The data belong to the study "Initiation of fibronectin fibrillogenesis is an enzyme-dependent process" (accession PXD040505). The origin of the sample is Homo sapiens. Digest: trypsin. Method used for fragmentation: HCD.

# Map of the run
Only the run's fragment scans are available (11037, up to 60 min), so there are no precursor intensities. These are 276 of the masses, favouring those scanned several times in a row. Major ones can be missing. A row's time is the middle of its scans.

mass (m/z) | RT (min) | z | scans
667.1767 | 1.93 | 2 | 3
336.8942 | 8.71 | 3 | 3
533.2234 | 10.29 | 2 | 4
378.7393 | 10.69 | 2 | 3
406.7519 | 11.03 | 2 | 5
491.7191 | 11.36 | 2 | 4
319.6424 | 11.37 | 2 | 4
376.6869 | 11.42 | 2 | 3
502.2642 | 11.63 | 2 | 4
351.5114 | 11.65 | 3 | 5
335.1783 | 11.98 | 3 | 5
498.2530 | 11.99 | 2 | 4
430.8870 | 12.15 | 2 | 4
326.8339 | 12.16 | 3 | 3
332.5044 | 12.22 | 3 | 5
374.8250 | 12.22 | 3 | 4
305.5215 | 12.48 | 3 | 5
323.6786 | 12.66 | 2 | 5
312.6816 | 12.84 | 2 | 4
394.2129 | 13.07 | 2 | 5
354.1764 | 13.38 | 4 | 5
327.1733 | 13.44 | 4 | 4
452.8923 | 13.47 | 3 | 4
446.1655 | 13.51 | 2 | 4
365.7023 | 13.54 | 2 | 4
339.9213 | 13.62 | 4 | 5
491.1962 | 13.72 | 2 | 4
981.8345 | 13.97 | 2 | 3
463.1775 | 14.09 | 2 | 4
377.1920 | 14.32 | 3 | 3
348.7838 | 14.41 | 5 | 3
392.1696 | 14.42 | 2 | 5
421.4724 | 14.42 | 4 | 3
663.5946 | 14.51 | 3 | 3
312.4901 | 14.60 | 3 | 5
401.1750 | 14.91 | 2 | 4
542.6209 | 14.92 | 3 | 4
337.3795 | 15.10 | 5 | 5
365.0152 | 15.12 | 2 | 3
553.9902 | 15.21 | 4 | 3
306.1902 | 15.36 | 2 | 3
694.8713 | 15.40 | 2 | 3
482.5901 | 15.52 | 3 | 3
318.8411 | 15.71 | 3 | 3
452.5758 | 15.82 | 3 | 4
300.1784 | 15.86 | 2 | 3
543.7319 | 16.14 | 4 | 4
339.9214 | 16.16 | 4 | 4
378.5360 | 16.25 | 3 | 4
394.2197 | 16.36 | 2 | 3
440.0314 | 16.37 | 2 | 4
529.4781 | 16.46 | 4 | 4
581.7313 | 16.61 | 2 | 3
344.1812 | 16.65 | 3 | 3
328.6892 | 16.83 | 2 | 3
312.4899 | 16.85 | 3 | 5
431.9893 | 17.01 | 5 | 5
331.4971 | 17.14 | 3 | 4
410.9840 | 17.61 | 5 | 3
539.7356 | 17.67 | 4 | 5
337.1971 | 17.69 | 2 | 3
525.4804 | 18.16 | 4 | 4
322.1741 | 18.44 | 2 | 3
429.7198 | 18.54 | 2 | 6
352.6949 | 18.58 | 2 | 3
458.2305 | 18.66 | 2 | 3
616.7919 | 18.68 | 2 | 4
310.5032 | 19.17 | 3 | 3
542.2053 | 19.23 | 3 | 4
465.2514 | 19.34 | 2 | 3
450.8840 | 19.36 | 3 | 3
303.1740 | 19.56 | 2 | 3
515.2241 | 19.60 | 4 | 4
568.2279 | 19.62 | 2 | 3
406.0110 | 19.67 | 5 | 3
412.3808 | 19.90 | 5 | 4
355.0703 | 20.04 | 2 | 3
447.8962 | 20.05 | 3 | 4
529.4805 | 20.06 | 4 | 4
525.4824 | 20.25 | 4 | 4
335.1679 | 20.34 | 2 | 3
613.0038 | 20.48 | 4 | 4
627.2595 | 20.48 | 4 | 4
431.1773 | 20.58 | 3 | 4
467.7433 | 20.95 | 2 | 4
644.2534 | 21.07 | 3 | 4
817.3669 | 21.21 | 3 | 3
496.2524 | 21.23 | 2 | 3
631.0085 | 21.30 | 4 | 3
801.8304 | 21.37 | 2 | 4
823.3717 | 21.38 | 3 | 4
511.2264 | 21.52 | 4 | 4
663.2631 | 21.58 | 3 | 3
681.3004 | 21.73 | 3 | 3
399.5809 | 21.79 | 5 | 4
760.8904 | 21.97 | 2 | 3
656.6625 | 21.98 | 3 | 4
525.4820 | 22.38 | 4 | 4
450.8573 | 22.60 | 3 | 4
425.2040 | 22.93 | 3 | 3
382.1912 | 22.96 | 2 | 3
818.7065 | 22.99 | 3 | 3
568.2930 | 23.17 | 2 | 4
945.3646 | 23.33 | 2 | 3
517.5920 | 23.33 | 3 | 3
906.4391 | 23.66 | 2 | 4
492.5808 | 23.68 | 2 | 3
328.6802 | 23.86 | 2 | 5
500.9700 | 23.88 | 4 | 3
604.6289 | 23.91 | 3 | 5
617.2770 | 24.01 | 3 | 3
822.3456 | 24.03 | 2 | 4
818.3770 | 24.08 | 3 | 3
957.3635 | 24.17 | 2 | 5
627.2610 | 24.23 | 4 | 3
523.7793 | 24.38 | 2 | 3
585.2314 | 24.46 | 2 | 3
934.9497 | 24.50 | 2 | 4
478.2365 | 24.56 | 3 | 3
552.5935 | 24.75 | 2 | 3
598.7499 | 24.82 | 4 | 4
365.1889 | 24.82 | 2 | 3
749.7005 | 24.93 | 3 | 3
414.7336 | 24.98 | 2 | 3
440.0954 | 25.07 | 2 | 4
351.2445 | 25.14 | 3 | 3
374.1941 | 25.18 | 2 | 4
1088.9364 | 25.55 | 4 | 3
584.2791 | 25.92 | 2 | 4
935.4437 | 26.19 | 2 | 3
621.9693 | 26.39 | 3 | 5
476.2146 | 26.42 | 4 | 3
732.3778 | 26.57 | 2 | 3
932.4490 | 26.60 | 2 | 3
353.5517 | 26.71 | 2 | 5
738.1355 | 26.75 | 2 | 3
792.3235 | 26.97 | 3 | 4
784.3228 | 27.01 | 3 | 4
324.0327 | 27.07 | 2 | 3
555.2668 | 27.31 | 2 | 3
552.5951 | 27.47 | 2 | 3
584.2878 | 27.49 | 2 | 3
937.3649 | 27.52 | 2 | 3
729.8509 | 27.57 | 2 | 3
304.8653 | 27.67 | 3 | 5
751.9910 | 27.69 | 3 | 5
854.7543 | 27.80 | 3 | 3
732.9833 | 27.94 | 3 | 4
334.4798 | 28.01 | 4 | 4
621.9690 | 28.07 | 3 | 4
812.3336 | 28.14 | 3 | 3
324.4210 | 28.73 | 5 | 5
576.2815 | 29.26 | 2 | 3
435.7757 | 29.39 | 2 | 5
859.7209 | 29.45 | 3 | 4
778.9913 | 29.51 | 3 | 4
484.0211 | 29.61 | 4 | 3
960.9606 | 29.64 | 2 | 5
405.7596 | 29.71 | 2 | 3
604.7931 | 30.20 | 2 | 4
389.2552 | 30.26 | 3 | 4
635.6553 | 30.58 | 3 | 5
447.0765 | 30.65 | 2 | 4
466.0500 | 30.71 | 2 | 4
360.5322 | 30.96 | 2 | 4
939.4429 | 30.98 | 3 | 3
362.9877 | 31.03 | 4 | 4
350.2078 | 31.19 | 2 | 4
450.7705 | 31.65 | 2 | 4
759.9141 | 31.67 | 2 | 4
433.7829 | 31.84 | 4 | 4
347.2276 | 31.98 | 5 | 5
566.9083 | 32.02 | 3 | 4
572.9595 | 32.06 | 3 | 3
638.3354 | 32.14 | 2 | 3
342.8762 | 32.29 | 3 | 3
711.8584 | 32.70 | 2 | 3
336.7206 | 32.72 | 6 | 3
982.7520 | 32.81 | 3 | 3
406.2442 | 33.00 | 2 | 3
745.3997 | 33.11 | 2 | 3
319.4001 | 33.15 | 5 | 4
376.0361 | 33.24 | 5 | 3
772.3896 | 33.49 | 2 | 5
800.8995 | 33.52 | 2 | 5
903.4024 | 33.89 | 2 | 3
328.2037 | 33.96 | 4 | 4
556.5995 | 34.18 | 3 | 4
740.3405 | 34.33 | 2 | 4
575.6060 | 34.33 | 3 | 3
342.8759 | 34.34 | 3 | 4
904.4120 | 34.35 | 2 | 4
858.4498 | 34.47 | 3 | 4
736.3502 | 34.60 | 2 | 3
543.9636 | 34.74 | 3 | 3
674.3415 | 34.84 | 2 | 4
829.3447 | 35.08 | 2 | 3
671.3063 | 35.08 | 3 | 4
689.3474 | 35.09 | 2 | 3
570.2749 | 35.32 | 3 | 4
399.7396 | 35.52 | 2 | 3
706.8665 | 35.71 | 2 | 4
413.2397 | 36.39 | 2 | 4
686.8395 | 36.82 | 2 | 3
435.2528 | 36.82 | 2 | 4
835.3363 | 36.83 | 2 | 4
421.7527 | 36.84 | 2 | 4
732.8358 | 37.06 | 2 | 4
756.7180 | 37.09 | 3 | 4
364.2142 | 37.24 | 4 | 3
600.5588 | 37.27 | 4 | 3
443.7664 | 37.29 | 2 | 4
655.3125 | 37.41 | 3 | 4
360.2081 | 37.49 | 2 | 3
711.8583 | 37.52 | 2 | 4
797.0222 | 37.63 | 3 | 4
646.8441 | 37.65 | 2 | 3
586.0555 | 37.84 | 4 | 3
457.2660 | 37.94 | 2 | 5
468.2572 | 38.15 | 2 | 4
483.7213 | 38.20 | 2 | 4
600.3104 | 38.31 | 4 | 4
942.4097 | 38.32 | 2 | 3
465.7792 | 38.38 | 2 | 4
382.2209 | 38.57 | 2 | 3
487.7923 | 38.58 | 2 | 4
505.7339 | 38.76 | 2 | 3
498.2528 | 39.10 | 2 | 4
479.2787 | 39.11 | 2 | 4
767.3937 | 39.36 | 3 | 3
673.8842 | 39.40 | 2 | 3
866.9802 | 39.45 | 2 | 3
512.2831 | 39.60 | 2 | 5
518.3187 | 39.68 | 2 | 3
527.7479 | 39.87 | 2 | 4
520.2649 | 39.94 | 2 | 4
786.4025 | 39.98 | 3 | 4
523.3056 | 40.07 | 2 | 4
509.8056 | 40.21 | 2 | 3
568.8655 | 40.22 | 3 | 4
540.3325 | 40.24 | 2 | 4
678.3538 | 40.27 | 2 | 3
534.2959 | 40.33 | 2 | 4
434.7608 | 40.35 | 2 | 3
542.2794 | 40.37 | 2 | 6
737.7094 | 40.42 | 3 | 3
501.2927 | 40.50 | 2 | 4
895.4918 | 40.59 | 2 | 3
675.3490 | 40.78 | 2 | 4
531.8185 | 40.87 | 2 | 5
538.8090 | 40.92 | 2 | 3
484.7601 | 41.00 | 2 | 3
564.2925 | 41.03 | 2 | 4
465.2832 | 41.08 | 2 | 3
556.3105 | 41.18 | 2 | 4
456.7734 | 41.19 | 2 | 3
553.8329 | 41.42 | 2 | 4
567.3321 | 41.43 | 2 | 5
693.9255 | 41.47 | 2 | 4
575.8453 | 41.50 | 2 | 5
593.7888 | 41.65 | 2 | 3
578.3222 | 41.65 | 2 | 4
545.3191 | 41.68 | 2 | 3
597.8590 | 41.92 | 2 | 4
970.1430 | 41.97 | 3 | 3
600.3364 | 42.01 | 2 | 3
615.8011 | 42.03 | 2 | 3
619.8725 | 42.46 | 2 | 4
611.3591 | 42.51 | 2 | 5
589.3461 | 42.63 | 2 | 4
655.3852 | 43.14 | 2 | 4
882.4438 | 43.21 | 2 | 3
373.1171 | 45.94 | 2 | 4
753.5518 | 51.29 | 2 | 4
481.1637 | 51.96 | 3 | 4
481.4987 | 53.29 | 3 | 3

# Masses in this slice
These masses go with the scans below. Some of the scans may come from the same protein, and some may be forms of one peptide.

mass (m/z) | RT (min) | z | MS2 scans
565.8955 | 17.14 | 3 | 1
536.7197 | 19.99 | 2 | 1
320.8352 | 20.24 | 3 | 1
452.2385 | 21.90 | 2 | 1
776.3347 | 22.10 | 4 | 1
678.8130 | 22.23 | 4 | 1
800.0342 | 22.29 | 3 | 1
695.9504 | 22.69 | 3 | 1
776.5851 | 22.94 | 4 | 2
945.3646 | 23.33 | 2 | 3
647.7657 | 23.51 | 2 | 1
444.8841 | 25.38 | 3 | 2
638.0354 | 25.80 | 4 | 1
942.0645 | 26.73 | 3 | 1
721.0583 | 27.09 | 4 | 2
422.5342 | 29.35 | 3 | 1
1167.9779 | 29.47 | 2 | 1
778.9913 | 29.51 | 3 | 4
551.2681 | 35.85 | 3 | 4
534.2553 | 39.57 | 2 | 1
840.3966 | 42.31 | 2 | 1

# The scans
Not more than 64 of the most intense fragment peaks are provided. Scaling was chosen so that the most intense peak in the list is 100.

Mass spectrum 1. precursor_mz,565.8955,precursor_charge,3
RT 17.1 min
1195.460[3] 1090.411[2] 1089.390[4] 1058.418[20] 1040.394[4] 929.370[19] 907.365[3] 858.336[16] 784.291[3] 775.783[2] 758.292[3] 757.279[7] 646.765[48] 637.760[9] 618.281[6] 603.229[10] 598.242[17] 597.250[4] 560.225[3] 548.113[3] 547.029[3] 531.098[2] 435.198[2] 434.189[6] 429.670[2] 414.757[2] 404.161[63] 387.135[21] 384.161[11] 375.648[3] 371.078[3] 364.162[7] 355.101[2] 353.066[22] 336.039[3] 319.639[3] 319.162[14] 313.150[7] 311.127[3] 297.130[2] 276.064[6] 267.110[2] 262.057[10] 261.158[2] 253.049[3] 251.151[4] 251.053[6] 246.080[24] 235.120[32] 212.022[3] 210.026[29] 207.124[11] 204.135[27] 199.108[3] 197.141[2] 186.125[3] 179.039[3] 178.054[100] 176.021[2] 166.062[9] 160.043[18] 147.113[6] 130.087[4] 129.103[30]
Peaks accounted for: y1-H2O = 129.103, y1-NH3 = 130.087, y1 = 147.113, y2-H2O = 186.125, y2 = 204.135, int(PH-CO) = 207.124, int(PH) = 235.120, int(HE) = 267.110, int(C(cam)D) = 276.064, b5-NH3^2 = 311.127, y3 = 319.162, b5^2 = 319.639, int(PHE) = 364.162, b6-NH3^2 = 375.648, b6^2 = 384.161, b3-NH3 = 387.135, b3 = 404.161, y7^2 = 429.670, y4 = 434.189, int(PHEA) = 435.198, prec-NH3^3 = 560.225, y5 = 597.250, y10^2 = 598.242, y11-H2O^2 = 637.760, y11^2 = 646.765, y6 = 757.279, y13-NH3^2 = 775.783, y13^2 = 784.291, y7 = 858.336, y8 = 929.370, y9-H2O = 1040.394, y9 = 1058.418, y10 = 1195.460
Possible sequences:
1. KC(cam)DPHEATC(cam)YDDGK - firm
From: Fibronectin (FN1, P02751)

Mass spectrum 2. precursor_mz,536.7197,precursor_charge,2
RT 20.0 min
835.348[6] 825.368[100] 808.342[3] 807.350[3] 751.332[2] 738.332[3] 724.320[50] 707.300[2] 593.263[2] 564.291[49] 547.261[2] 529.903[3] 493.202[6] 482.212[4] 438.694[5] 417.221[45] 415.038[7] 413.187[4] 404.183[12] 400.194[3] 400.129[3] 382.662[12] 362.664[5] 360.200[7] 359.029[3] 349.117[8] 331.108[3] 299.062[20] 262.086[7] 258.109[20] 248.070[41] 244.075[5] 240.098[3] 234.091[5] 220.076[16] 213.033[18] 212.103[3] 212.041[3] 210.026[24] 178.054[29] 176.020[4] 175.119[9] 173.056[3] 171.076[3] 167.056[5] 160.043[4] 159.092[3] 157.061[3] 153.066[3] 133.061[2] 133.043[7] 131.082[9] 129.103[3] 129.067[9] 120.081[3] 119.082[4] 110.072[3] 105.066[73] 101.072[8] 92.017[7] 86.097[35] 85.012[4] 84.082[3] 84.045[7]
Peaks accounted for: immonium Q-NH3 = 84.045, immonium Q = 101.072, immonium F = 120.081, immonium C(cam) = 133.043, y1 = 175.119, a2 = 220.076, int(C(cam)T-CO) = 234.091, int(C(cam)T-H2O) = 244.075, b2 = 248.070, int(C(cam)T) = 262.086, b3-H2O = 331.108, b3 = 349.117, y3 = 360.200, y6^2 = 362.664, y4-NH3 = 400.194, y7-H2O^2 = 404.183, y7^2 = 413.187, y4 = 417.221, y8^2 = 493.202, y5-NH3 = 547.261, y5 = 564.291, y6-NH3 = 707.300, y6 = 724.320, y7-H2O = 807.350, y7-NH3 = 808.342, y7 = 825.368
Possible sequences:
1. SC(cam)TC(cam)FGGQR - firm
From: Fibronectin (FN1, P02751)

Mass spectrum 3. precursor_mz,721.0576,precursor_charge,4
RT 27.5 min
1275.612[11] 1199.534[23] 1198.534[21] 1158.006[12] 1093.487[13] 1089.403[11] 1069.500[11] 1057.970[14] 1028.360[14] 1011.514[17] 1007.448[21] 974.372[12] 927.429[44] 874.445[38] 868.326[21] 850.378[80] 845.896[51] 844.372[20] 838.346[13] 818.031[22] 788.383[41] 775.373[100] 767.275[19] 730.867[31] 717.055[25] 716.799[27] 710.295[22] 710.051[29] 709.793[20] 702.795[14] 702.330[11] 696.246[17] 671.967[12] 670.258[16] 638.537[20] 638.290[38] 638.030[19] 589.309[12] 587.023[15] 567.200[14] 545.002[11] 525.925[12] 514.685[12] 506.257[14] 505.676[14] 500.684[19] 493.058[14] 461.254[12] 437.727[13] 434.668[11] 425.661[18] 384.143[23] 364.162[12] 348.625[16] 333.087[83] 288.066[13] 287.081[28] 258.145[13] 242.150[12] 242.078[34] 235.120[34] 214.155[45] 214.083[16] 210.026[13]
Peaks accounted for: int(PH) = 235.120, y2-NH3 = 258.145, b2 = 333.087, b5^2 = 348.625, int(PHE) = 364.162, b6^2 = 384.143, b7-H2O^2 = 425.661, b7^2 = 434.668, y7^2 = 437.727, y3 = 461.254, b8-H2O^2 = 505.676, y8^2 = 506.257, b8^2 = 514.685, y13^3 = 525.925, b4 = 567.200, y4 = 589.309, y16^3 = 671.967, b5 = 696.246, prec-NH3^4 = 716.799, prec-NH3^4 13C = 717.055, y12^2 = 730.867, b6 = 767.275, y6 = 775.373, y13^2 = 788.383, y20^3 = 818.031, y14^2 = 845.896, y21^3 = 850.378, b7 = 868.326, y7 = 874.445, y15^2 = 927.429, y16^2 = 1007.448, y8 = 1011.514, b8 = 1028.360, y17^2 = 1057.970, y18^2 = 1093.487, y19^2 = 1158.006, y10 = 1275.612
Possible sequences:
1. (cam)-C(cam)DPHEATC(cam)YDDGKTYHVGEQWQK - tentative
2. C(cam)D(cam)PHEATC(cam)YDDGKTYHVGEQWQK - speculative
3. C(cam)DPH(cam)EATC(cam)YDDGKTYHVGEQWQK - speculative
The site of the modification is ambiguous.
From: Fibronectin (FN1, P02751), if the peptide is right

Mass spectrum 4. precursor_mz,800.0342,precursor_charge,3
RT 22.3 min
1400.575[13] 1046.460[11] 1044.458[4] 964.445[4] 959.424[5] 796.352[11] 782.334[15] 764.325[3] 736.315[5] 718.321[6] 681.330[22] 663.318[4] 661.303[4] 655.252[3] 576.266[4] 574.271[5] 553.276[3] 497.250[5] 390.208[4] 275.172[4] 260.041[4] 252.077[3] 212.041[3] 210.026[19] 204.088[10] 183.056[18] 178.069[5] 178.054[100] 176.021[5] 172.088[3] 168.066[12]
Peaks accounted for: y3 = 390.208, b5 = 497.250, y4 = 553.276, b7-H2O = 663.318, b7 = 681.330, y6 = 796.352, y7 = 959.424, b10 = 964.445, y8 = 1046.460
Possible sequences:
1. RPGGEPSPEGTTGQSYN(deam)QYSQR picked at isotope +1 - good
From: Fibronectin (FN1, P02751)

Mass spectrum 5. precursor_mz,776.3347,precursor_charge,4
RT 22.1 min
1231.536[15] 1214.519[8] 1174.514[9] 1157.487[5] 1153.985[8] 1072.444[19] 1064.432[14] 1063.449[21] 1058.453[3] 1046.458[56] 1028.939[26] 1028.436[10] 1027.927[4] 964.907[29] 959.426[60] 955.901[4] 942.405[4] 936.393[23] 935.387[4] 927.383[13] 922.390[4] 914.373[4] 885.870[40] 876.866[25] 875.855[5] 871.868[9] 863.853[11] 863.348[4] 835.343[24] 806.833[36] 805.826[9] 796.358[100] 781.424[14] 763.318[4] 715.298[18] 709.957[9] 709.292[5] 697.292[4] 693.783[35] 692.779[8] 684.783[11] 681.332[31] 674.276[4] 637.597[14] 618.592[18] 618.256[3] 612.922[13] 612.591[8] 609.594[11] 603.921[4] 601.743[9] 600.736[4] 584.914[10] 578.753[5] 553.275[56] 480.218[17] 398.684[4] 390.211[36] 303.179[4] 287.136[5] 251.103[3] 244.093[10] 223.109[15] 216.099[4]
Peaks accounted for: int(QS) = 216.099, int(SY-CO) = 223.109, int(N(deam)Q) = 244.093, int(SY) = 251.103, int(TGQ) = 287.136, y2 = 303.179, y3 = 390.211, y6^2 = 398.684, y7^2 = 480.218, y4 = 553.275, y9-H2O^2 = 578.753, b10^2 = 601.743, y5 = 681.332, b12-H2O^2 = 684.783, b12^2 = 693.783, b20^3 = 715.298, y6 = 796.358, b14^2 = 806.833, b15^2 = 835.343, b16-H2O^2 = 876.866, b16^2 = 885.870, b17-H2O^2 = 927.383, b17^2 = 936.393, y7-NH3 = 942.405, b18-H2O^2 = 955.901, y7 = 959.426, b18^2 = 964.907, y8-H2O = 1028.436, b19^2 = 1028.939, y8 = 1046.458, b20-H2O^2 = 1063.449, b20^2 = 1072.444, b21^2 = 1153.985, y9-NH3 = 1157.487, y9 = 1174.514, y10-NH3 = 1214.519, y10 = 1231.536
Possible sequences:
1. C(cam)DNC(cam)RRPGGEPSPEGTTGQSYN(deam)QYSQR - firm
From: Fibronectin (FN1, P02751)

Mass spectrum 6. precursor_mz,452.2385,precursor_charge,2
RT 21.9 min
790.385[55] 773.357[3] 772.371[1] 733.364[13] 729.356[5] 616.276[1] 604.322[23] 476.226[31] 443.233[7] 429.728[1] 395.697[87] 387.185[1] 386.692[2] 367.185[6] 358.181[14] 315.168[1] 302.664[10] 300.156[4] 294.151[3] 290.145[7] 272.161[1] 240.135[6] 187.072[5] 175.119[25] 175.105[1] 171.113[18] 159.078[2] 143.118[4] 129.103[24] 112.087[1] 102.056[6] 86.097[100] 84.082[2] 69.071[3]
Peaks accounted for: immonium K-NH3 = 84.082, immonium L/I = 86.097, immonium E = 102.056, immonium R-NH3 = 112.087, a2 = 143.118, int(GE-CO) = 159.078, b2 = 171.113, y1 = 175.119, int(GE) = 187.072, a3 = 272.161, y2 = 290.145, y4-NH3^2 = 294.151, b3 = 300.156, y4^2 = 302.664, int(GEK) = 315.168, y5-H2O^2 = 358.181, y5^2 = 367.185, y6-H2O^2 = 386.692, y6-NH3^2 = 387.185, y6^2 = 395.697, prec-H2O^2 = 443.233, y3 = 476.226, y4 = 604.322, b6 = 729.356, y5 = 733.364, y6-H2O = 772.371, y6-NH3 = 773.357, y6 = 790.385
Possible sequences:
1. IGEKWDR - firm
From: Fibronectin (FN1, P02751)

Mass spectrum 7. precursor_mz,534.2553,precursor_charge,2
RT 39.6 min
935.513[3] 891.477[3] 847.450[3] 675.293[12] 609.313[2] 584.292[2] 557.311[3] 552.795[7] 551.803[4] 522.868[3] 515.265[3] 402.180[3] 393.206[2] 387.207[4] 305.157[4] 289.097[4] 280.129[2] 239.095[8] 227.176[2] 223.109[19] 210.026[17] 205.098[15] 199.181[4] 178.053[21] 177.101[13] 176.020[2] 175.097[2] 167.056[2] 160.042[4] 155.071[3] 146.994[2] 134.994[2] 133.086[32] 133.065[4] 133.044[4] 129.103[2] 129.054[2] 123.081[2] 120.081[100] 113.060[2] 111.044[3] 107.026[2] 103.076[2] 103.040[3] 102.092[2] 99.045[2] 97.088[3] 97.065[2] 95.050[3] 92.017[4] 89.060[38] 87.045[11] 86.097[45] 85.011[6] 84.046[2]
Peaks accounted for: immonium Q-NH3 = 84.046, immonium L/I = 86.097, immonium F = 120.081, immonium C(cam) = 133.044, a2 = 199.181, y2-H2O = 205.098, y2 = 223.109, b2 = 227.176, y3 = 280.129, int(C(cam)Q) = 289.097, b3 = 387.207, int(LC(cam)Q) = 402.180, b4 = 515.265, b5 = 675.293
Possible sequences:
1. LLC(cam)QC(cam)LGFG - good
From: Fibronectin (FN1, P02751)

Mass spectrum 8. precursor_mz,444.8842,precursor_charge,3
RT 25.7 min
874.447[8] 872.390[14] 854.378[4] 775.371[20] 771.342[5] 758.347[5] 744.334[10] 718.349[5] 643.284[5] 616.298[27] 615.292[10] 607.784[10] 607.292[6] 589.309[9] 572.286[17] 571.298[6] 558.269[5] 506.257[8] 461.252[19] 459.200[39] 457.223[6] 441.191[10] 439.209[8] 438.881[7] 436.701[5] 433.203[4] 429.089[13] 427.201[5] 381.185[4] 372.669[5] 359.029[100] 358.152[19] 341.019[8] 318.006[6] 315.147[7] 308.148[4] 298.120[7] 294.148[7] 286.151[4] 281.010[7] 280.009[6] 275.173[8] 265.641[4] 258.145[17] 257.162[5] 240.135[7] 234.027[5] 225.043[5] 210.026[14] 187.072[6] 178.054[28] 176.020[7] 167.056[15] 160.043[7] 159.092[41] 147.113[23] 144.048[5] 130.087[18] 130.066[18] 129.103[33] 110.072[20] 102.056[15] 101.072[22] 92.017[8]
Peaks accounted for: immonium Q = 101.072, immonium E = 102.056, immonium H = 110.072, y1-H2O = 129.103, y1-NH3 = 130.087, y1 = 147.113, immonium W = 159.092, int(GE) = 187.072, y2-H2O = 257.162, y2-NH3 = 258.145, y2 = 275.173, a2 = 294.148, b5^2 = 308.148, int(QW) = 315.147, b6^2 = 372.669, b7^2 = 436.701, prec-H2O^3 = 438.881, prec-NH3^3 = 439.209, b3-H2O = 441.191, int(YHVG) = 457.223, b3 = 459.200, y3 = 461.252, y8^2 = 506.257, b4 = 558.269, y4-H2O = 571.298, y4-NH3 = 572.286, y4 = 589.309, b5 = 615.292, y5 = 718.349, b6 = 744.334, y6-NH3 = 758.347, y6 = 775.371, b7-H2O = 854.378, b7 = 872.390, y7 = 874.447
Possible sequences:
1. (cam)-TYHVGEQWQK - tentative
2. TYH(cam)VGEQWQK - speculative
The site of the modification is ambiguous.
From: Fibronectin (FN1, P02751), if the peptide is right

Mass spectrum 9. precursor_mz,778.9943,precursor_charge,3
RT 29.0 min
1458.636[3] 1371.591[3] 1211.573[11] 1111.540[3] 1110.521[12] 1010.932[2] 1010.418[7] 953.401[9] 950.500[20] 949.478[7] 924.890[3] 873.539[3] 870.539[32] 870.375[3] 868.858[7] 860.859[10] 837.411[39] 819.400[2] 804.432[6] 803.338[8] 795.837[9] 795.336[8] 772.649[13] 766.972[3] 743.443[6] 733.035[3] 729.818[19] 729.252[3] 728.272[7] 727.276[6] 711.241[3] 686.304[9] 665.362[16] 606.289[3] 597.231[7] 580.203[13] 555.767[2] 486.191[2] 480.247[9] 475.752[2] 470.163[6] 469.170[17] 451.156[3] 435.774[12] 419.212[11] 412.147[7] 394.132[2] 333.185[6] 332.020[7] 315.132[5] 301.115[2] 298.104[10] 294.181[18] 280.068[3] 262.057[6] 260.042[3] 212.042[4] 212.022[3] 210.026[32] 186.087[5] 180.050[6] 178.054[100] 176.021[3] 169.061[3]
Peaks accounted for: b2-NH3 = 169.061, b2 = 186.087, y2 = 294.181, b3-NH3 = 298.104, int(GEN) = 301.115, b3 = 315.132, y6^2 = 333.185, b4-NH3 = 412.147, y8^2 = 419.212, b5-NH3 = 469.170, y9^2 = 475.752, y4 = 480.247, b5 = 486.191, y10^2 = 555.767, b6-NH3 = 597.231, y11^2 = 606.289, y6 = 665.362, y12^2 = 686.304, b7-H2O = 727.276, b7-NH3 = 728.272, y13^2 = 729.818, prec-H2O^3 = 772.649, y14^2 = 795.336, y14^2 13C = 795.837, y8-H2O = 819.400, y8 = 837.411, y15^2 = 860.859, y16^2 = 924.890, y9 = 950.500, y17^2 = 953.401, y18^2 = 1010.418, y10 = 1110.521, y11 = 1211.573, y12 = 1371.591, y13 = 1458.636
Possible sequences:
1. QGENGQMMSC(cam)TC(cam)LGN(deam)GKGEFK picked at isotope +1 - good
From: Fibronectin (FN1, P02751)

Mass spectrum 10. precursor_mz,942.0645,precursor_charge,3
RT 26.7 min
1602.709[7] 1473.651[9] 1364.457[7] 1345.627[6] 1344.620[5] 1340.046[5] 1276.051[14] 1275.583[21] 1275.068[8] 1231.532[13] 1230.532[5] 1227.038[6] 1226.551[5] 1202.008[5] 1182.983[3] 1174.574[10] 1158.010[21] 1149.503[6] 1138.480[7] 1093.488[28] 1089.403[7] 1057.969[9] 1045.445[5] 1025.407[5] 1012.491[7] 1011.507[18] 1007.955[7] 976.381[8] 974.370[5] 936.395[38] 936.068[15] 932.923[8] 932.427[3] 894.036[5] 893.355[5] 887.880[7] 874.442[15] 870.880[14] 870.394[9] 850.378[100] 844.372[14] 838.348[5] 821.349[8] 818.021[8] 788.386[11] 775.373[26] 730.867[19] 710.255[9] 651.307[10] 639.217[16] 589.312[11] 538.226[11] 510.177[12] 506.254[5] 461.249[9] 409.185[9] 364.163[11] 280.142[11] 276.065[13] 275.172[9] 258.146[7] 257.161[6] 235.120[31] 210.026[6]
Peaks accounted for: int(PH) = 235.120, y2-H2O = 257.161, y2-NH3 = 258.146, y2 = 275.172, b2 = 276.065, int(PHE) = 364.163, y3 = 461.249, y8^2 = 506.254, b4 = 510.177, y4 = 589.312, b5 = 639.217, b6 = 710.255, y12^2 = 730.867, y6 = 775.373, y13^2 = 788.386, y20^3 = 818.021, y21^3 = 850.378, y7 = 874.442, prec-H2O^3 = 936.068, prec-NH3^3 = 936.395, y8 = 1011.507, b17^2 = 1025.407, y17^2 = 1057.969, y18^2 = 1093.488, y19-NH3^2 = 1149.503, y19^2 = 1158.010, y9 = 1174.574, y20^2 = 1226.551, y21^2 = 1275.068, b11 = 1364.457
Possible sequences:
1. C(cam)DPHEATC(cam)YDDGKTYHVGEQWQK - firm
From: Fibronectin (FN1, P02751)

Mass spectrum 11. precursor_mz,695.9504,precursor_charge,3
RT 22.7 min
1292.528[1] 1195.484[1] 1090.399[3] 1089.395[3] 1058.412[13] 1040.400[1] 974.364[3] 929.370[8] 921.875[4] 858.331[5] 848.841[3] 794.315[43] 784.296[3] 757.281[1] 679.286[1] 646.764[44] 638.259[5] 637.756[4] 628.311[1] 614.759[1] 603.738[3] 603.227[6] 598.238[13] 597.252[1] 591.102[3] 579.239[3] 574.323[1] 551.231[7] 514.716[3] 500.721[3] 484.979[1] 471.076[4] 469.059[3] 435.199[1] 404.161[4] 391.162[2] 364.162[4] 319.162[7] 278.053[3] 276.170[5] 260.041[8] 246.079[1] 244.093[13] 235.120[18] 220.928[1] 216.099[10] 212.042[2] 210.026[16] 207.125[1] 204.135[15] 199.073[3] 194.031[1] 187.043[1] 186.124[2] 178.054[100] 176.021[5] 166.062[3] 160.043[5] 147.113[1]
Relative to scan 1, the neutral mass is about 390.16 Da heavier. The peaks in common include scan 1's y5, y6, y7, y8, y9, y10^2, y11^2 and y13^2. Moved by the same mass, divided by the ion's charge: that scan's b3 to 794.315 (b6 here), b5^2 to 514.716 (b8^2 here), b6^2 to 579.239 (b9^2 here).
Peaks accounted for: y1 = 147.113, y2-H2O = 186.124, y2 = 204.135, int(PH-CO) = 207.125, a2 = 216.099, int(PH) = 235.120, b2 = 244.093, int(FK) = 276.170, y3 = 319.162, int(PHE) = 364.162, b3 = 391.162, int(KC(cam)D) = 404.161, int(PHEA) = 435.199, b8^2 = 514.716, int(FKC(cam)D) = 551.231, b9^2 = 579.239, y5 = 597.252, y10^2 = 598.238, b10^2 = 614.759, y11-H2O^2 = 637.756, y11-H2O^2 13C = 638.259, y11^2 = 646.764, b5 = 679.286, y6 = 757.281, y13^2 = 784.296, b6 = 794.315, y7 = 858.331, y15^2 = 921.875, y8 = 929.370, y9-H2O = 1040.400, y9 = 1058.412, y11 = 1292.528
Possible sequences:
1. (cam)-GEFKC(cam)DPHEATC(cam)YDDGK - tentative
2. GE(cam)FKC(cam)DPHEATC(cam)YDDGK - speculative
The site of the modification is ambiguous.
From: Fibronectin (FN1, P02751), if the peptide is right

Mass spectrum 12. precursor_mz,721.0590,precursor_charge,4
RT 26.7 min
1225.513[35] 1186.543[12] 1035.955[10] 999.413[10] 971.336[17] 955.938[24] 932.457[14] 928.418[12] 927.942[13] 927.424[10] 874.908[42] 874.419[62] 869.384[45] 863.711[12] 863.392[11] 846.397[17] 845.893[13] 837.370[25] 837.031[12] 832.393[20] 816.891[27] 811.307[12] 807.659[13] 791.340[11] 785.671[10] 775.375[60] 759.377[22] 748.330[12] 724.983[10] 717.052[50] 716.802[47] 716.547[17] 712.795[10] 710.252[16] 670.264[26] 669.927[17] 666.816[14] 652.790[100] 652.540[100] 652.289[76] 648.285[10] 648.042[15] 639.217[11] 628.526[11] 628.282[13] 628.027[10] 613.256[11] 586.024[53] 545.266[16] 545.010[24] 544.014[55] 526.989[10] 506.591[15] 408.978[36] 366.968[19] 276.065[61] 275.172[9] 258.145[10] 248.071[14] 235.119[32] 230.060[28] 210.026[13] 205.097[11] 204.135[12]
Peaks accounted for: a2 = 248.071, y2-NH3 = 258.145, y2 = 275.172, b2 = 276.065, y12^3 = 506.591, y20^4 = 628.027, y20^4 13C = 628.282, b5 = 639.217, y21^4 = 652.289, y21^4 13C = 652.540, y21^4 13C2 = 652.790, y10^2 = 666.816, b6 = 710.252, prec-H2O^4 = 716.547, prec-NH3^4 = 716.802, prec-NH3^4 13C = 717.052, y18^3 = 748.330, y12^2 = 759.377, y5 = 775.375, y19^3 = 791.340, b20^3 = 807.659, b7 = 811.307, y13^2 = 816.891, y6 = 832.393, y20^3 = 837.031, y20^3 13C = 837.370, y21^3 = 869.384, y14^2 = 874.419, y15^2 = 955.938, b8 = 971.336, y16^2 = 1035.955
Possible sequences:
1. C(cam)DPHEATC(cam)YDDGKTYHVGE(cam)QWQK - tentative
2. C(cam)DPHEATC(cam)YDDGKTYH(cam)VGEQWQK - speculative
The site of the modification is ambiguous.
From: Fibronectin (FN1, P02751), if the peptide is right

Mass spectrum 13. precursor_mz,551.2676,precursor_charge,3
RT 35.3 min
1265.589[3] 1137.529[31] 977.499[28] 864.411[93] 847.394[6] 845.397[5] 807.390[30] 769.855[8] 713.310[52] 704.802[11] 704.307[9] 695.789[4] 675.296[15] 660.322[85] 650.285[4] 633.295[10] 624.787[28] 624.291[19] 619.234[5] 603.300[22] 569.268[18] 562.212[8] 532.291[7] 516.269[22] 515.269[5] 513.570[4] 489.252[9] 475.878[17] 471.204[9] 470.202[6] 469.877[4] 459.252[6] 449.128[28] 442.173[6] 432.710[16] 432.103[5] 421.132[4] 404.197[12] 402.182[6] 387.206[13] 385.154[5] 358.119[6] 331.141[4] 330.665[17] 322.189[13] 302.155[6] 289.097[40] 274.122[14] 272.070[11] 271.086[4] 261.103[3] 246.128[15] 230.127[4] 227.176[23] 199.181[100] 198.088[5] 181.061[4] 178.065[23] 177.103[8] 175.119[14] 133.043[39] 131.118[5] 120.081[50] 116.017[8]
Relative to scan 7, this peptide measures about 584.28 Da heavier. The peaks in common include that scan's b2, b3, b4 and b5. Moved by the same mass: scan 7's y2 to 807.390 (y7 here), y3 to 864.411 (y8 here).
Peaks accounted for: immonium F = 120.081, immonium C(cam) = 133.043, y1 = 175.119, a2 = 199.181, b2 = 227.176, y3^2 = 230.127, int(LC(cam)-CO) = 246.128, int(C(cam)Q-CO) = 261.103, int(LC(cam)) = 274.122, int(C(cam)Q) = 289.097, y5^2 = 302.155, y2 = 322.189, y6^2 = 330.665, b3 = 387.206, int(LC(cam)Q) = 402.182, y7^2 = 404.197, y8^2 = 432.710, int(C(cam)QC(cam)) = 449.128, y3 = 459.252, y12^3 = 475.878, y9^2 = 489.252, y13^3 = 513.570, b4 = 515.269, y4 = 516.269, int(LC(cam)QC(cam)) = 562.212, y10^2 = 569.268, y5 = 603.300, y11-H2O^2 = 624.291, y11-NH3^2 = 624.787, y11^2 = 633.295, y6 = 660.322, b5 = 675.296, y12-H2O^2 = 704.307, y12-NH3^2 = 704.802, y12^2 = 713.310, y13^2 = 769.855, y7 = 807.390, b7 = 845.397, y8-NH3 = 847.394, y8 = 864.411, y9 = 977.499, y10 = 1137.529, y11 = 1265.589
Possible sequences:
1. LLC(cam)QC(cam)LGFGSGHFR - firm
From: Fibronectin (FN1, P02751)

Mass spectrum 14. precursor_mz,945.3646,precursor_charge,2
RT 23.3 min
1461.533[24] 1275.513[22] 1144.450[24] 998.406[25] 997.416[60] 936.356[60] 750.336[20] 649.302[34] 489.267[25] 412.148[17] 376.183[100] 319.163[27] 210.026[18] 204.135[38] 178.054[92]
Peaks accounted for: y2 = 204.135, y3 = 319.163, y4 = 376.183, b4-H2O = 412.148, y5 = 489.267, y6 = 649.302, y7 = 750.336, prec-H2O^2 = 936.356, y9 = 997.416, y10 = 1144.450
Possible sequences:
1. QGEN(deam)GQMM(ox)SC(cam)TC(cam)LGN(deam)GK - tentative
2. QGENGQ(deam)MM(ox)SC(cam)TC(cam)LGN(deam)GK - speculative
3. Q(deam)GENGQMM(ox)SC(cam)TC(cam)LGN(deam)GK - speculative
The site of the modification is ambiguous.
From: Fibronectin (FN1, P02751)

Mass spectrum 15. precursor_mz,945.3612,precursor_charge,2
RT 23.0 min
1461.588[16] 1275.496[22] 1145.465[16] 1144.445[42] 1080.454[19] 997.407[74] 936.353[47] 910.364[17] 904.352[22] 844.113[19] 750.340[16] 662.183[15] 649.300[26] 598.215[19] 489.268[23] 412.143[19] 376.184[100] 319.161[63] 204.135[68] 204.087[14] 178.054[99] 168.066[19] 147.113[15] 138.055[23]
Peaks accounted for: y1 = 147.113, y2 = 204.135, y3 = 319.161, y4 = 376.184, b4-H2O = 412.143, y5 = 489.268, b6-NH3 = 598.215, y6 = 649.300, y7 = 750.340, prec-H2O^2 = 936.353, y9 = 997.407, y10-CH4SO = 1080.454, y10 = 1144.445, y11 = 1275.496
Possible sequences:
1. QGEN(deam)GQMM(ox)SC(cam)TC(cam)LGN(deam)GK - good
2. Q(deam)GENGQMM(ox)SC(cam)TC(cam)LGN(deam)GK - speculative
The site of the modification is ambiguous.
From: Fibronectin (FN1, P02751)

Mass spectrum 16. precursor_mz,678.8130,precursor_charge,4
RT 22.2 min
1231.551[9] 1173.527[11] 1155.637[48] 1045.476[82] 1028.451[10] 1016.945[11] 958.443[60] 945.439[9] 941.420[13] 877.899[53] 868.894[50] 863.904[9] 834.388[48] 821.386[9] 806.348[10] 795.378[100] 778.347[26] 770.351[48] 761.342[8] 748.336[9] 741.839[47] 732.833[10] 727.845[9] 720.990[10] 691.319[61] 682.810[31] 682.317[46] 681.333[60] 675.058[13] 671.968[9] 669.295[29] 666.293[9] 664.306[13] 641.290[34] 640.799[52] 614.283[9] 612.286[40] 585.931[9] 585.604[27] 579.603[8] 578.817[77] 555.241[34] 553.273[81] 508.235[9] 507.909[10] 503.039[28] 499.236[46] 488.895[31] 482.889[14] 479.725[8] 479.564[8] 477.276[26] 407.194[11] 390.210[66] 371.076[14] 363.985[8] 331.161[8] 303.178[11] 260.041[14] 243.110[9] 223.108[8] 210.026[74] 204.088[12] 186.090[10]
Compared with scan 5, this peptide measures about 390.09 Da lighter. Recurring here: that scan's y2, y3, y4 and y5.
Peaks accounted for: int(GQ) = 186.090, int(NQ) = 243.110, y2 = 303.178, y3 = 390.210, b7^2 = 407.194, y7^2 = 479.725, b9^2 = 499.236, y4 = 553.273, b17^3 = 585.604, b11^2 = 612.286, b12^2 = 640.799, y5-NH3 = 664.306, y11^2 = 666.293, y5 = 681.333, b13-H2O^2 = 682.317, b13-NH3^2 = 682.810, b13^2 = 691.319, b14-H2O^2 = 732.833, b14^2 = 741.839, b15-H2O^2 = 761.342, b15^2 = 770.351, y6-NH3 = 778.347, y6 = 795.378, b16^2 = 834.388, b17-H2O^2 = 868.894, b17^2 = 877.899, y7-NH3 = 941.420, y7 = 958.443, y8-NH3 = 1028.451, y8 = 1045.476, y9 = 1173.527
Possible sequences:
1. C(cam)RRPGGEPSPEGTTGQSYNQYSQR - firm
From: Fibronectin (FN1, P02751)

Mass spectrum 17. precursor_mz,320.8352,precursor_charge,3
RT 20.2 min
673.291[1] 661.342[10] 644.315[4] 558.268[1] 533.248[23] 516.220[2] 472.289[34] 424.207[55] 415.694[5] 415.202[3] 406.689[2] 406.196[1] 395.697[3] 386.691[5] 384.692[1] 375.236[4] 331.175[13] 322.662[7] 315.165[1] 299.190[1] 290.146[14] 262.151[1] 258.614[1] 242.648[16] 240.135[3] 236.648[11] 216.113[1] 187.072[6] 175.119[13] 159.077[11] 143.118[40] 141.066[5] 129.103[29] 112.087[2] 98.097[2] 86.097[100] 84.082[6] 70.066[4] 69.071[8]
Peaks accounted for: immonium K-NH3 = 84.082, immonium L/I = 86.097, immonium R-NH3 = 112.087, a2 = 143.118, int(GE-CO) = 159.077, y1 = 175.119, int(GE) = 187.072, y3-NH3^2 = 258.614, int(GEK) = 315.165, y4-NH3^2 = 322.662, y4^2 = 331.175, b6-H2O^2 = 384.692, y5-H2O^2 = 386.691, y5^2 = 395.697, y6-H2O^2 = 415.202, y6-NH3^2 = 415.694, y6^2 = 424.207, y3-NH3 = 516.220, y3 = 533.248, y4-NH3 = 644.315, y4 = 661.342
Possible sequences:
1. IGEKWD(cam)R - tentative
From: Fibronectin (FN1, P02751), if the peptide is right

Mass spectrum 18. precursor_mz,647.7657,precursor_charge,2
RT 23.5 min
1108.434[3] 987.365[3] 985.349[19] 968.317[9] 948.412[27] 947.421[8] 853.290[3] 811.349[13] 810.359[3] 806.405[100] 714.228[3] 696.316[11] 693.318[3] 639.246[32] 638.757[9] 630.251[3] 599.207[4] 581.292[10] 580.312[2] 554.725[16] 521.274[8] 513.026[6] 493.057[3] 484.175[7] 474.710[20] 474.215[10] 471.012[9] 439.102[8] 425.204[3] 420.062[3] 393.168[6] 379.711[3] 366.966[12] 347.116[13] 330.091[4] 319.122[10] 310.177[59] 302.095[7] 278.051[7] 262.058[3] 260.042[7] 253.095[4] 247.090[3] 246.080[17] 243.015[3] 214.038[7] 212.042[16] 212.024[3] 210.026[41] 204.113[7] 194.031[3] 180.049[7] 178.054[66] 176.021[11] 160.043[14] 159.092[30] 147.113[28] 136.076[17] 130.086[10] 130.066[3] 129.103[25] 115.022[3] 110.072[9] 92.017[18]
Peaks accounted for: immonium H = 110.072, y1-H2O = 129.103, y1-NH3 = 130.086, immonium Y = 136.076, y1 = 147.113, immonium W = 159.092, int(HD) = 253.095, y2 = 310.177, a2 = 319.122, b2 = 347.116, y3 = 425.204, y8^2 = 474.710, b3 = 484.175, y9^2 = 554.725, y5 = 581.292, b4 = 599.207, prec-H2O^2 = 638.757, prec-NH3^2 = 639.246, y6 = 696.316, b5 = 714.228, y7 = 811.349, b7-NH3 = 853.290, y8 = 948.412, b8-NH3 = 968.317, b8 = 985.349, y9 = 1108.434
Possible sequences:
1. WC(cam)HDN(deam)GVN(deam)YK - firm
From: Fibronectin (FN1, P02751)

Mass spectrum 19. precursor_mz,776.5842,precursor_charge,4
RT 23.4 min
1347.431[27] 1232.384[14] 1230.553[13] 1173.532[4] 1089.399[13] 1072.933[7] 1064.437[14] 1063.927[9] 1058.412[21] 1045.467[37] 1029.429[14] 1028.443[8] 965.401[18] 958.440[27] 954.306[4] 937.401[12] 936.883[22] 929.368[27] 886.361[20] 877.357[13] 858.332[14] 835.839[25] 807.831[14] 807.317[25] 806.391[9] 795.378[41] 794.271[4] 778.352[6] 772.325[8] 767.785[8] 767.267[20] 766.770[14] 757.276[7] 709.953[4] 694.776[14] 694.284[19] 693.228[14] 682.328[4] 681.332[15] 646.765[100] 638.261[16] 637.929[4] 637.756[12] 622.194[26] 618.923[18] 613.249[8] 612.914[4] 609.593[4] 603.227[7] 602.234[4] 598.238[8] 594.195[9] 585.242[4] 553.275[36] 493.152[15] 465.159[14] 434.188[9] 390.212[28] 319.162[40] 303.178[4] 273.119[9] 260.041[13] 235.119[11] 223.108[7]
Peaks accounted for: int(GQS) = 273.119, y2 = 303.178, y3 = 390.212, y4 = 553.275, b10^2 = 602.234, y5 = 681.332, b12^2 = 694.284, y6-NH3 = 778.352, y6 = 795.378, b14^2 = 807.317, b15^2 = 835.839, b16-H2O^2 = 877.357, b16^2 = 886.361, b17^2 = 936.883, y7 = 958.440, b18^2 = 965.401, y8-NH3 = 1028.443, b19^2 = 1029.429, y8 = 1045.467, b20-H2O^2 = 1063.927, b20-NH3^2 = 1064.437, b20^2 = 1072.933, y9 = 1173.532, y10 = 1230.553
Possible sequences:
1. C(cam)DN(deam)C(cam)RRPGGEPSPEGTTGQSYNQYSQR picked at isotope +1 - good
From: Fibronectin (FN1, P02751)

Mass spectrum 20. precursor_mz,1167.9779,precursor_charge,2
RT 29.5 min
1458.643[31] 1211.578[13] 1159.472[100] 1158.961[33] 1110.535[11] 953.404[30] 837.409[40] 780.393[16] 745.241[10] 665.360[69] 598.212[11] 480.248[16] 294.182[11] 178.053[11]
Peaks accounted for: y2 = 294.182, y4 = 480.248, b6-NH3 = 598.212, y6 = 665.360, y7 = 780.393, y8 = 837.409, y17^2 = 953.404, y10 = 1110.535, prec-NH3^2 = 1159.472, y11 = 1211.578, y13 = 1458.643
Possible sequences:
1. QGEN(deam)GQMMSC(cam)TC(cam)LGN(deam)GKGEFK - fair
2. Q(deam)GENGQMMSC(cam)TC(cam)LGN(deam)GKGEFK - speculative
The site of the modification is ambiguous.
From: Fibronectin (FN1, P02751)

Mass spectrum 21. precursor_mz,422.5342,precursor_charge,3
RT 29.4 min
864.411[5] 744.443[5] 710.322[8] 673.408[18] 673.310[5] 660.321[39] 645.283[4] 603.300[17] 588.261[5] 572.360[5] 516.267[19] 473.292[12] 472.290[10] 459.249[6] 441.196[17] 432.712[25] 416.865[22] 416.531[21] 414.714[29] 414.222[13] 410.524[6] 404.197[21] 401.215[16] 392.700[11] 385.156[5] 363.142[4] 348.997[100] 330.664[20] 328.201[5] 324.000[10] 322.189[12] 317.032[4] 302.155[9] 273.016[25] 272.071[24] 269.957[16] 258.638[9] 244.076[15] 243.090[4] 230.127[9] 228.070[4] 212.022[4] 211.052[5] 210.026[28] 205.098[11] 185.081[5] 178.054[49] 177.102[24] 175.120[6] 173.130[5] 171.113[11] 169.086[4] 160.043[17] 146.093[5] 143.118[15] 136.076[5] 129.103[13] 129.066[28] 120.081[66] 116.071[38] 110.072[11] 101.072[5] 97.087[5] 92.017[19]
Compared with scan 13, this peptide measures about 386.20 Da lighter. Shared peaks include scan 13's y4, y5, y5^2, y6, y6^2, y7^2, y8 and y8^2.
Peaks accounted for: a1 = 101.072, immonium H = 110.072, immonium F = 120.081, y1 = 175.120, y3^2 = 230.127, y4^2 = 258.638, b2-NH3 = 272.071, y5^2 = 302.155, y2 = 322.189, y6^2 = 330.664, b3-NH3 = 385.156, y7^2 = 404.197, prec-H2O^3 = 416.531, prec-NH3^3 = 416.865, y8^2 = 432.712, b4-H2O = 441.196, y3 = 459.249, y4 = 516.267, b5-H2O = 588.261, y5 = 603.300, b6-H2O = 645.283, y6 = 660.321, y8 = 864.411
Possible sequences:
1. QC(cam)LGFGSGHFR - firm
From: Fibronectin (FN1, P02751)

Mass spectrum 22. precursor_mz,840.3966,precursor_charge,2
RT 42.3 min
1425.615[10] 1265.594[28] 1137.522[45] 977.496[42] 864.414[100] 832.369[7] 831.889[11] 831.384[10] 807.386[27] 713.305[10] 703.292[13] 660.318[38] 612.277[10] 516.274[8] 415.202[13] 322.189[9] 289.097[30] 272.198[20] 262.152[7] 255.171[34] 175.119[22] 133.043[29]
Relative to scan 13, the neutral mass is about 28.00 Da heavier. The peaks in common include that scan's y4, y6, y7, y8, y9, y10, y11 and y12^2. Moved by the same mass: that scan's b2 to 255.171, b3 to 415.202, b5 to 703.292.
Peaks accounted for: immonium C(cam) = 133.043, y1 = 175.119, b2 = 255.171, int(C(cam)Q) = 289.097, y2 = 322.189, b3 = 415.202, y4 = 516.274, y6 = 660.318, b5 = 703.292, y12^2 = 713.305, y7 = 807.386, prec-H2O^2 = 831.384, prec-NH3^2 = 831.889, y8 = 864.414, y9 = 977.496, y10 = 1137.522, y11 = 1265.594, y12 = 1425.615
Possible sequences:
1. (fo)-LLC(cam)QC(cam)LGFGSGHFR - good
From: Fibronectin (FN1, P02751)

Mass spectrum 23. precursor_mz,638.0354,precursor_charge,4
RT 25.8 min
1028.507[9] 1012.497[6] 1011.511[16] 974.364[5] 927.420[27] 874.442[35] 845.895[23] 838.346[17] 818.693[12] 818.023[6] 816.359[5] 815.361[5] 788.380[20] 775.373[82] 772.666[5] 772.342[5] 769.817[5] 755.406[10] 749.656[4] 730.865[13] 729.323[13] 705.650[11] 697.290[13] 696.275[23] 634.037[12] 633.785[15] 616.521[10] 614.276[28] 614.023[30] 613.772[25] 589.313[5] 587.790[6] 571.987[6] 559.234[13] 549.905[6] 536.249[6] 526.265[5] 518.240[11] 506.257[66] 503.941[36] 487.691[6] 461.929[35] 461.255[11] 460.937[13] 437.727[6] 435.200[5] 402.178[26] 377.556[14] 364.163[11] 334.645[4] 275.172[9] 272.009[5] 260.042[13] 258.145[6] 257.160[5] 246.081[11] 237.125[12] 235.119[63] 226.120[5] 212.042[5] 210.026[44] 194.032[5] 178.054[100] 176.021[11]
Compared with scan 10, this peptide measures about 275.06 Da lighter. Shared peaks include scan 10's y4, y6, y7, y8, y8^2, y12^2, y13^2 and y20^3. Shifted by that mass: that scan's b4 to 235.119 (b2 here), b5 to 364.163 (b3 here), b6 to 435.200 (b4 here).
Peaks accounted for: b2 = 235.119, y2-H2O = 257.160, y2-NH3 = 258.145, y2 = 275.172, b3 = 364.163, int(TYH) = 402.178, b4 = 435.200, y7^2 = 437.727, y3 = 461.255, b8^2 = 487.691, y8^2 = 506.257, b5-H2O = 518.240, b5 = 536.249, b14^3 = 559.234, y9^2 = 587.790, y4 = 589.313, y20^4 = 613.772, y20^4 13C = 614.023, y20^4 13C2 = 614.276, prec-NH3^4 = 633.785, prec-NH3^4 13C = 634.037, b6 = 696.275, y17^3 = 705.650, y18^3 = 729.323, y12^2 = 730.865, b13^2 = 769.817, y19^3 = 772.342, y6 = 775.373, y13^2 = 788.380, y20^3 = 818.023, b14^2 = 838.346, y14^2 = 845.895, y7 = 874.442, y15^2 = 927.420, b8 = 974.364, y8 = 1011.511
Possible sequences:
1. PHEATC(cam)YDDGKTYHVGEQWQK - firm
From: Fibronectin (FN1, P02751)

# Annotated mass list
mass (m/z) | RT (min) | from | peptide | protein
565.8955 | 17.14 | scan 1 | KC(cam)DPHEATC(cam)YDDGK | FN1
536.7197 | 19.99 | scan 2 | SC(cam)TC(cam)FGGQR | FN1
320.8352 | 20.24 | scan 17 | IGEKWD(cam)R (only a guess) | FN1, if the peptide is right
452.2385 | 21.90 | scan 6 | IGEKWDR | FN1
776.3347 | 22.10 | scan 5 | C(cam)DNC(cam)RRPGGEPSPEGTTGQSYN(deam)QYSQR | FN1
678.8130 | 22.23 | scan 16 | C(cam)RRPGGEPSPEGTTGQSYNQYSQR | FN1
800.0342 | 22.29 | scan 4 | RPGGEPSPEGTTGQSYN(deam)QYSQR picked at isotope +1 | FN1
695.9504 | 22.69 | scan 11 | (cam)-GEFKC(cam)DPHEATC(cam)YDDGK (uncertain) | FN1, if the peptide is right
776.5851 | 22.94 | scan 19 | C(cam)DN(deam)C(cam)RRPGGEPSPEGTTGQSYNQYSQR picked at isotope +1 | FN1
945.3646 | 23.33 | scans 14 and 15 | QGEN(deam)GQMM(ox)SC(cam)TC(cam)LGN(deam)GK (site uncertain) | FN1
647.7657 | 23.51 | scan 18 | WC(cam)HDN(deam)GVN(deam)YK | FN1
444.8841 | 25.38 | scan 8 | (cam)-TYHVGEQWQK (only a guess) | FN1, if the peptide is right
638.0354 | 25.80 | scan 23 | PHEATC(cam)YDDGKTYHVGEQWQK | FN1
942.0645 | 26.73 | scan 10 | C(cam)DPHEATC(cam)YDDGKTYHVGEQWQK | FN1
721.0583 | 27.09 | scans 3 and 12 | (cam)-C(cam)DPHEATC(cam)YDDGKTYHVGEQWQK (only a guess) | FN1, if the peptide is right
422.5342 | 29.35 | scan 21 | QC(cam)LGFGSGHFR | FN1
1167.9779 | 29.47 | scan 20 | QGEN(deam)GQMMSC(cam)TC(cam)LGN(deam)GKGEFK (site uncertain) | FN1
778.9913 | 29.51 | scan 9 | QGENGQMMSC(cam)TC(cam)LGN(deam)GKGEFK picked at isotope +1 | FN1
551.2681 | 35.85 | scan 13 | LLC(cam)QC(cam)LGFGSGHFR | FN1
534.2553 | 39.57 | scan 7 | LLC(cam)QC(cam)LGFG | FN1
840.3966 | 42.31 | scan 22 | (fo)-LLC(cam)QC(cam)LGFGSGHFR | FN1

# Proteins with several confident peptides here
- Scans 1, 2, 4, 5, 6, 7, 9, 10, 13, 14, 15, 16, 18, 19, 20, 21, 22 and 23: 14 peptides of Fibronectin (FN1, P02751). These scans cover residues 2322-2335, 2341-2401, 2409-2417 and 2421-2447 of its 2477 residues. Scans 3, 8, 11, 12 and 17 may belong here too.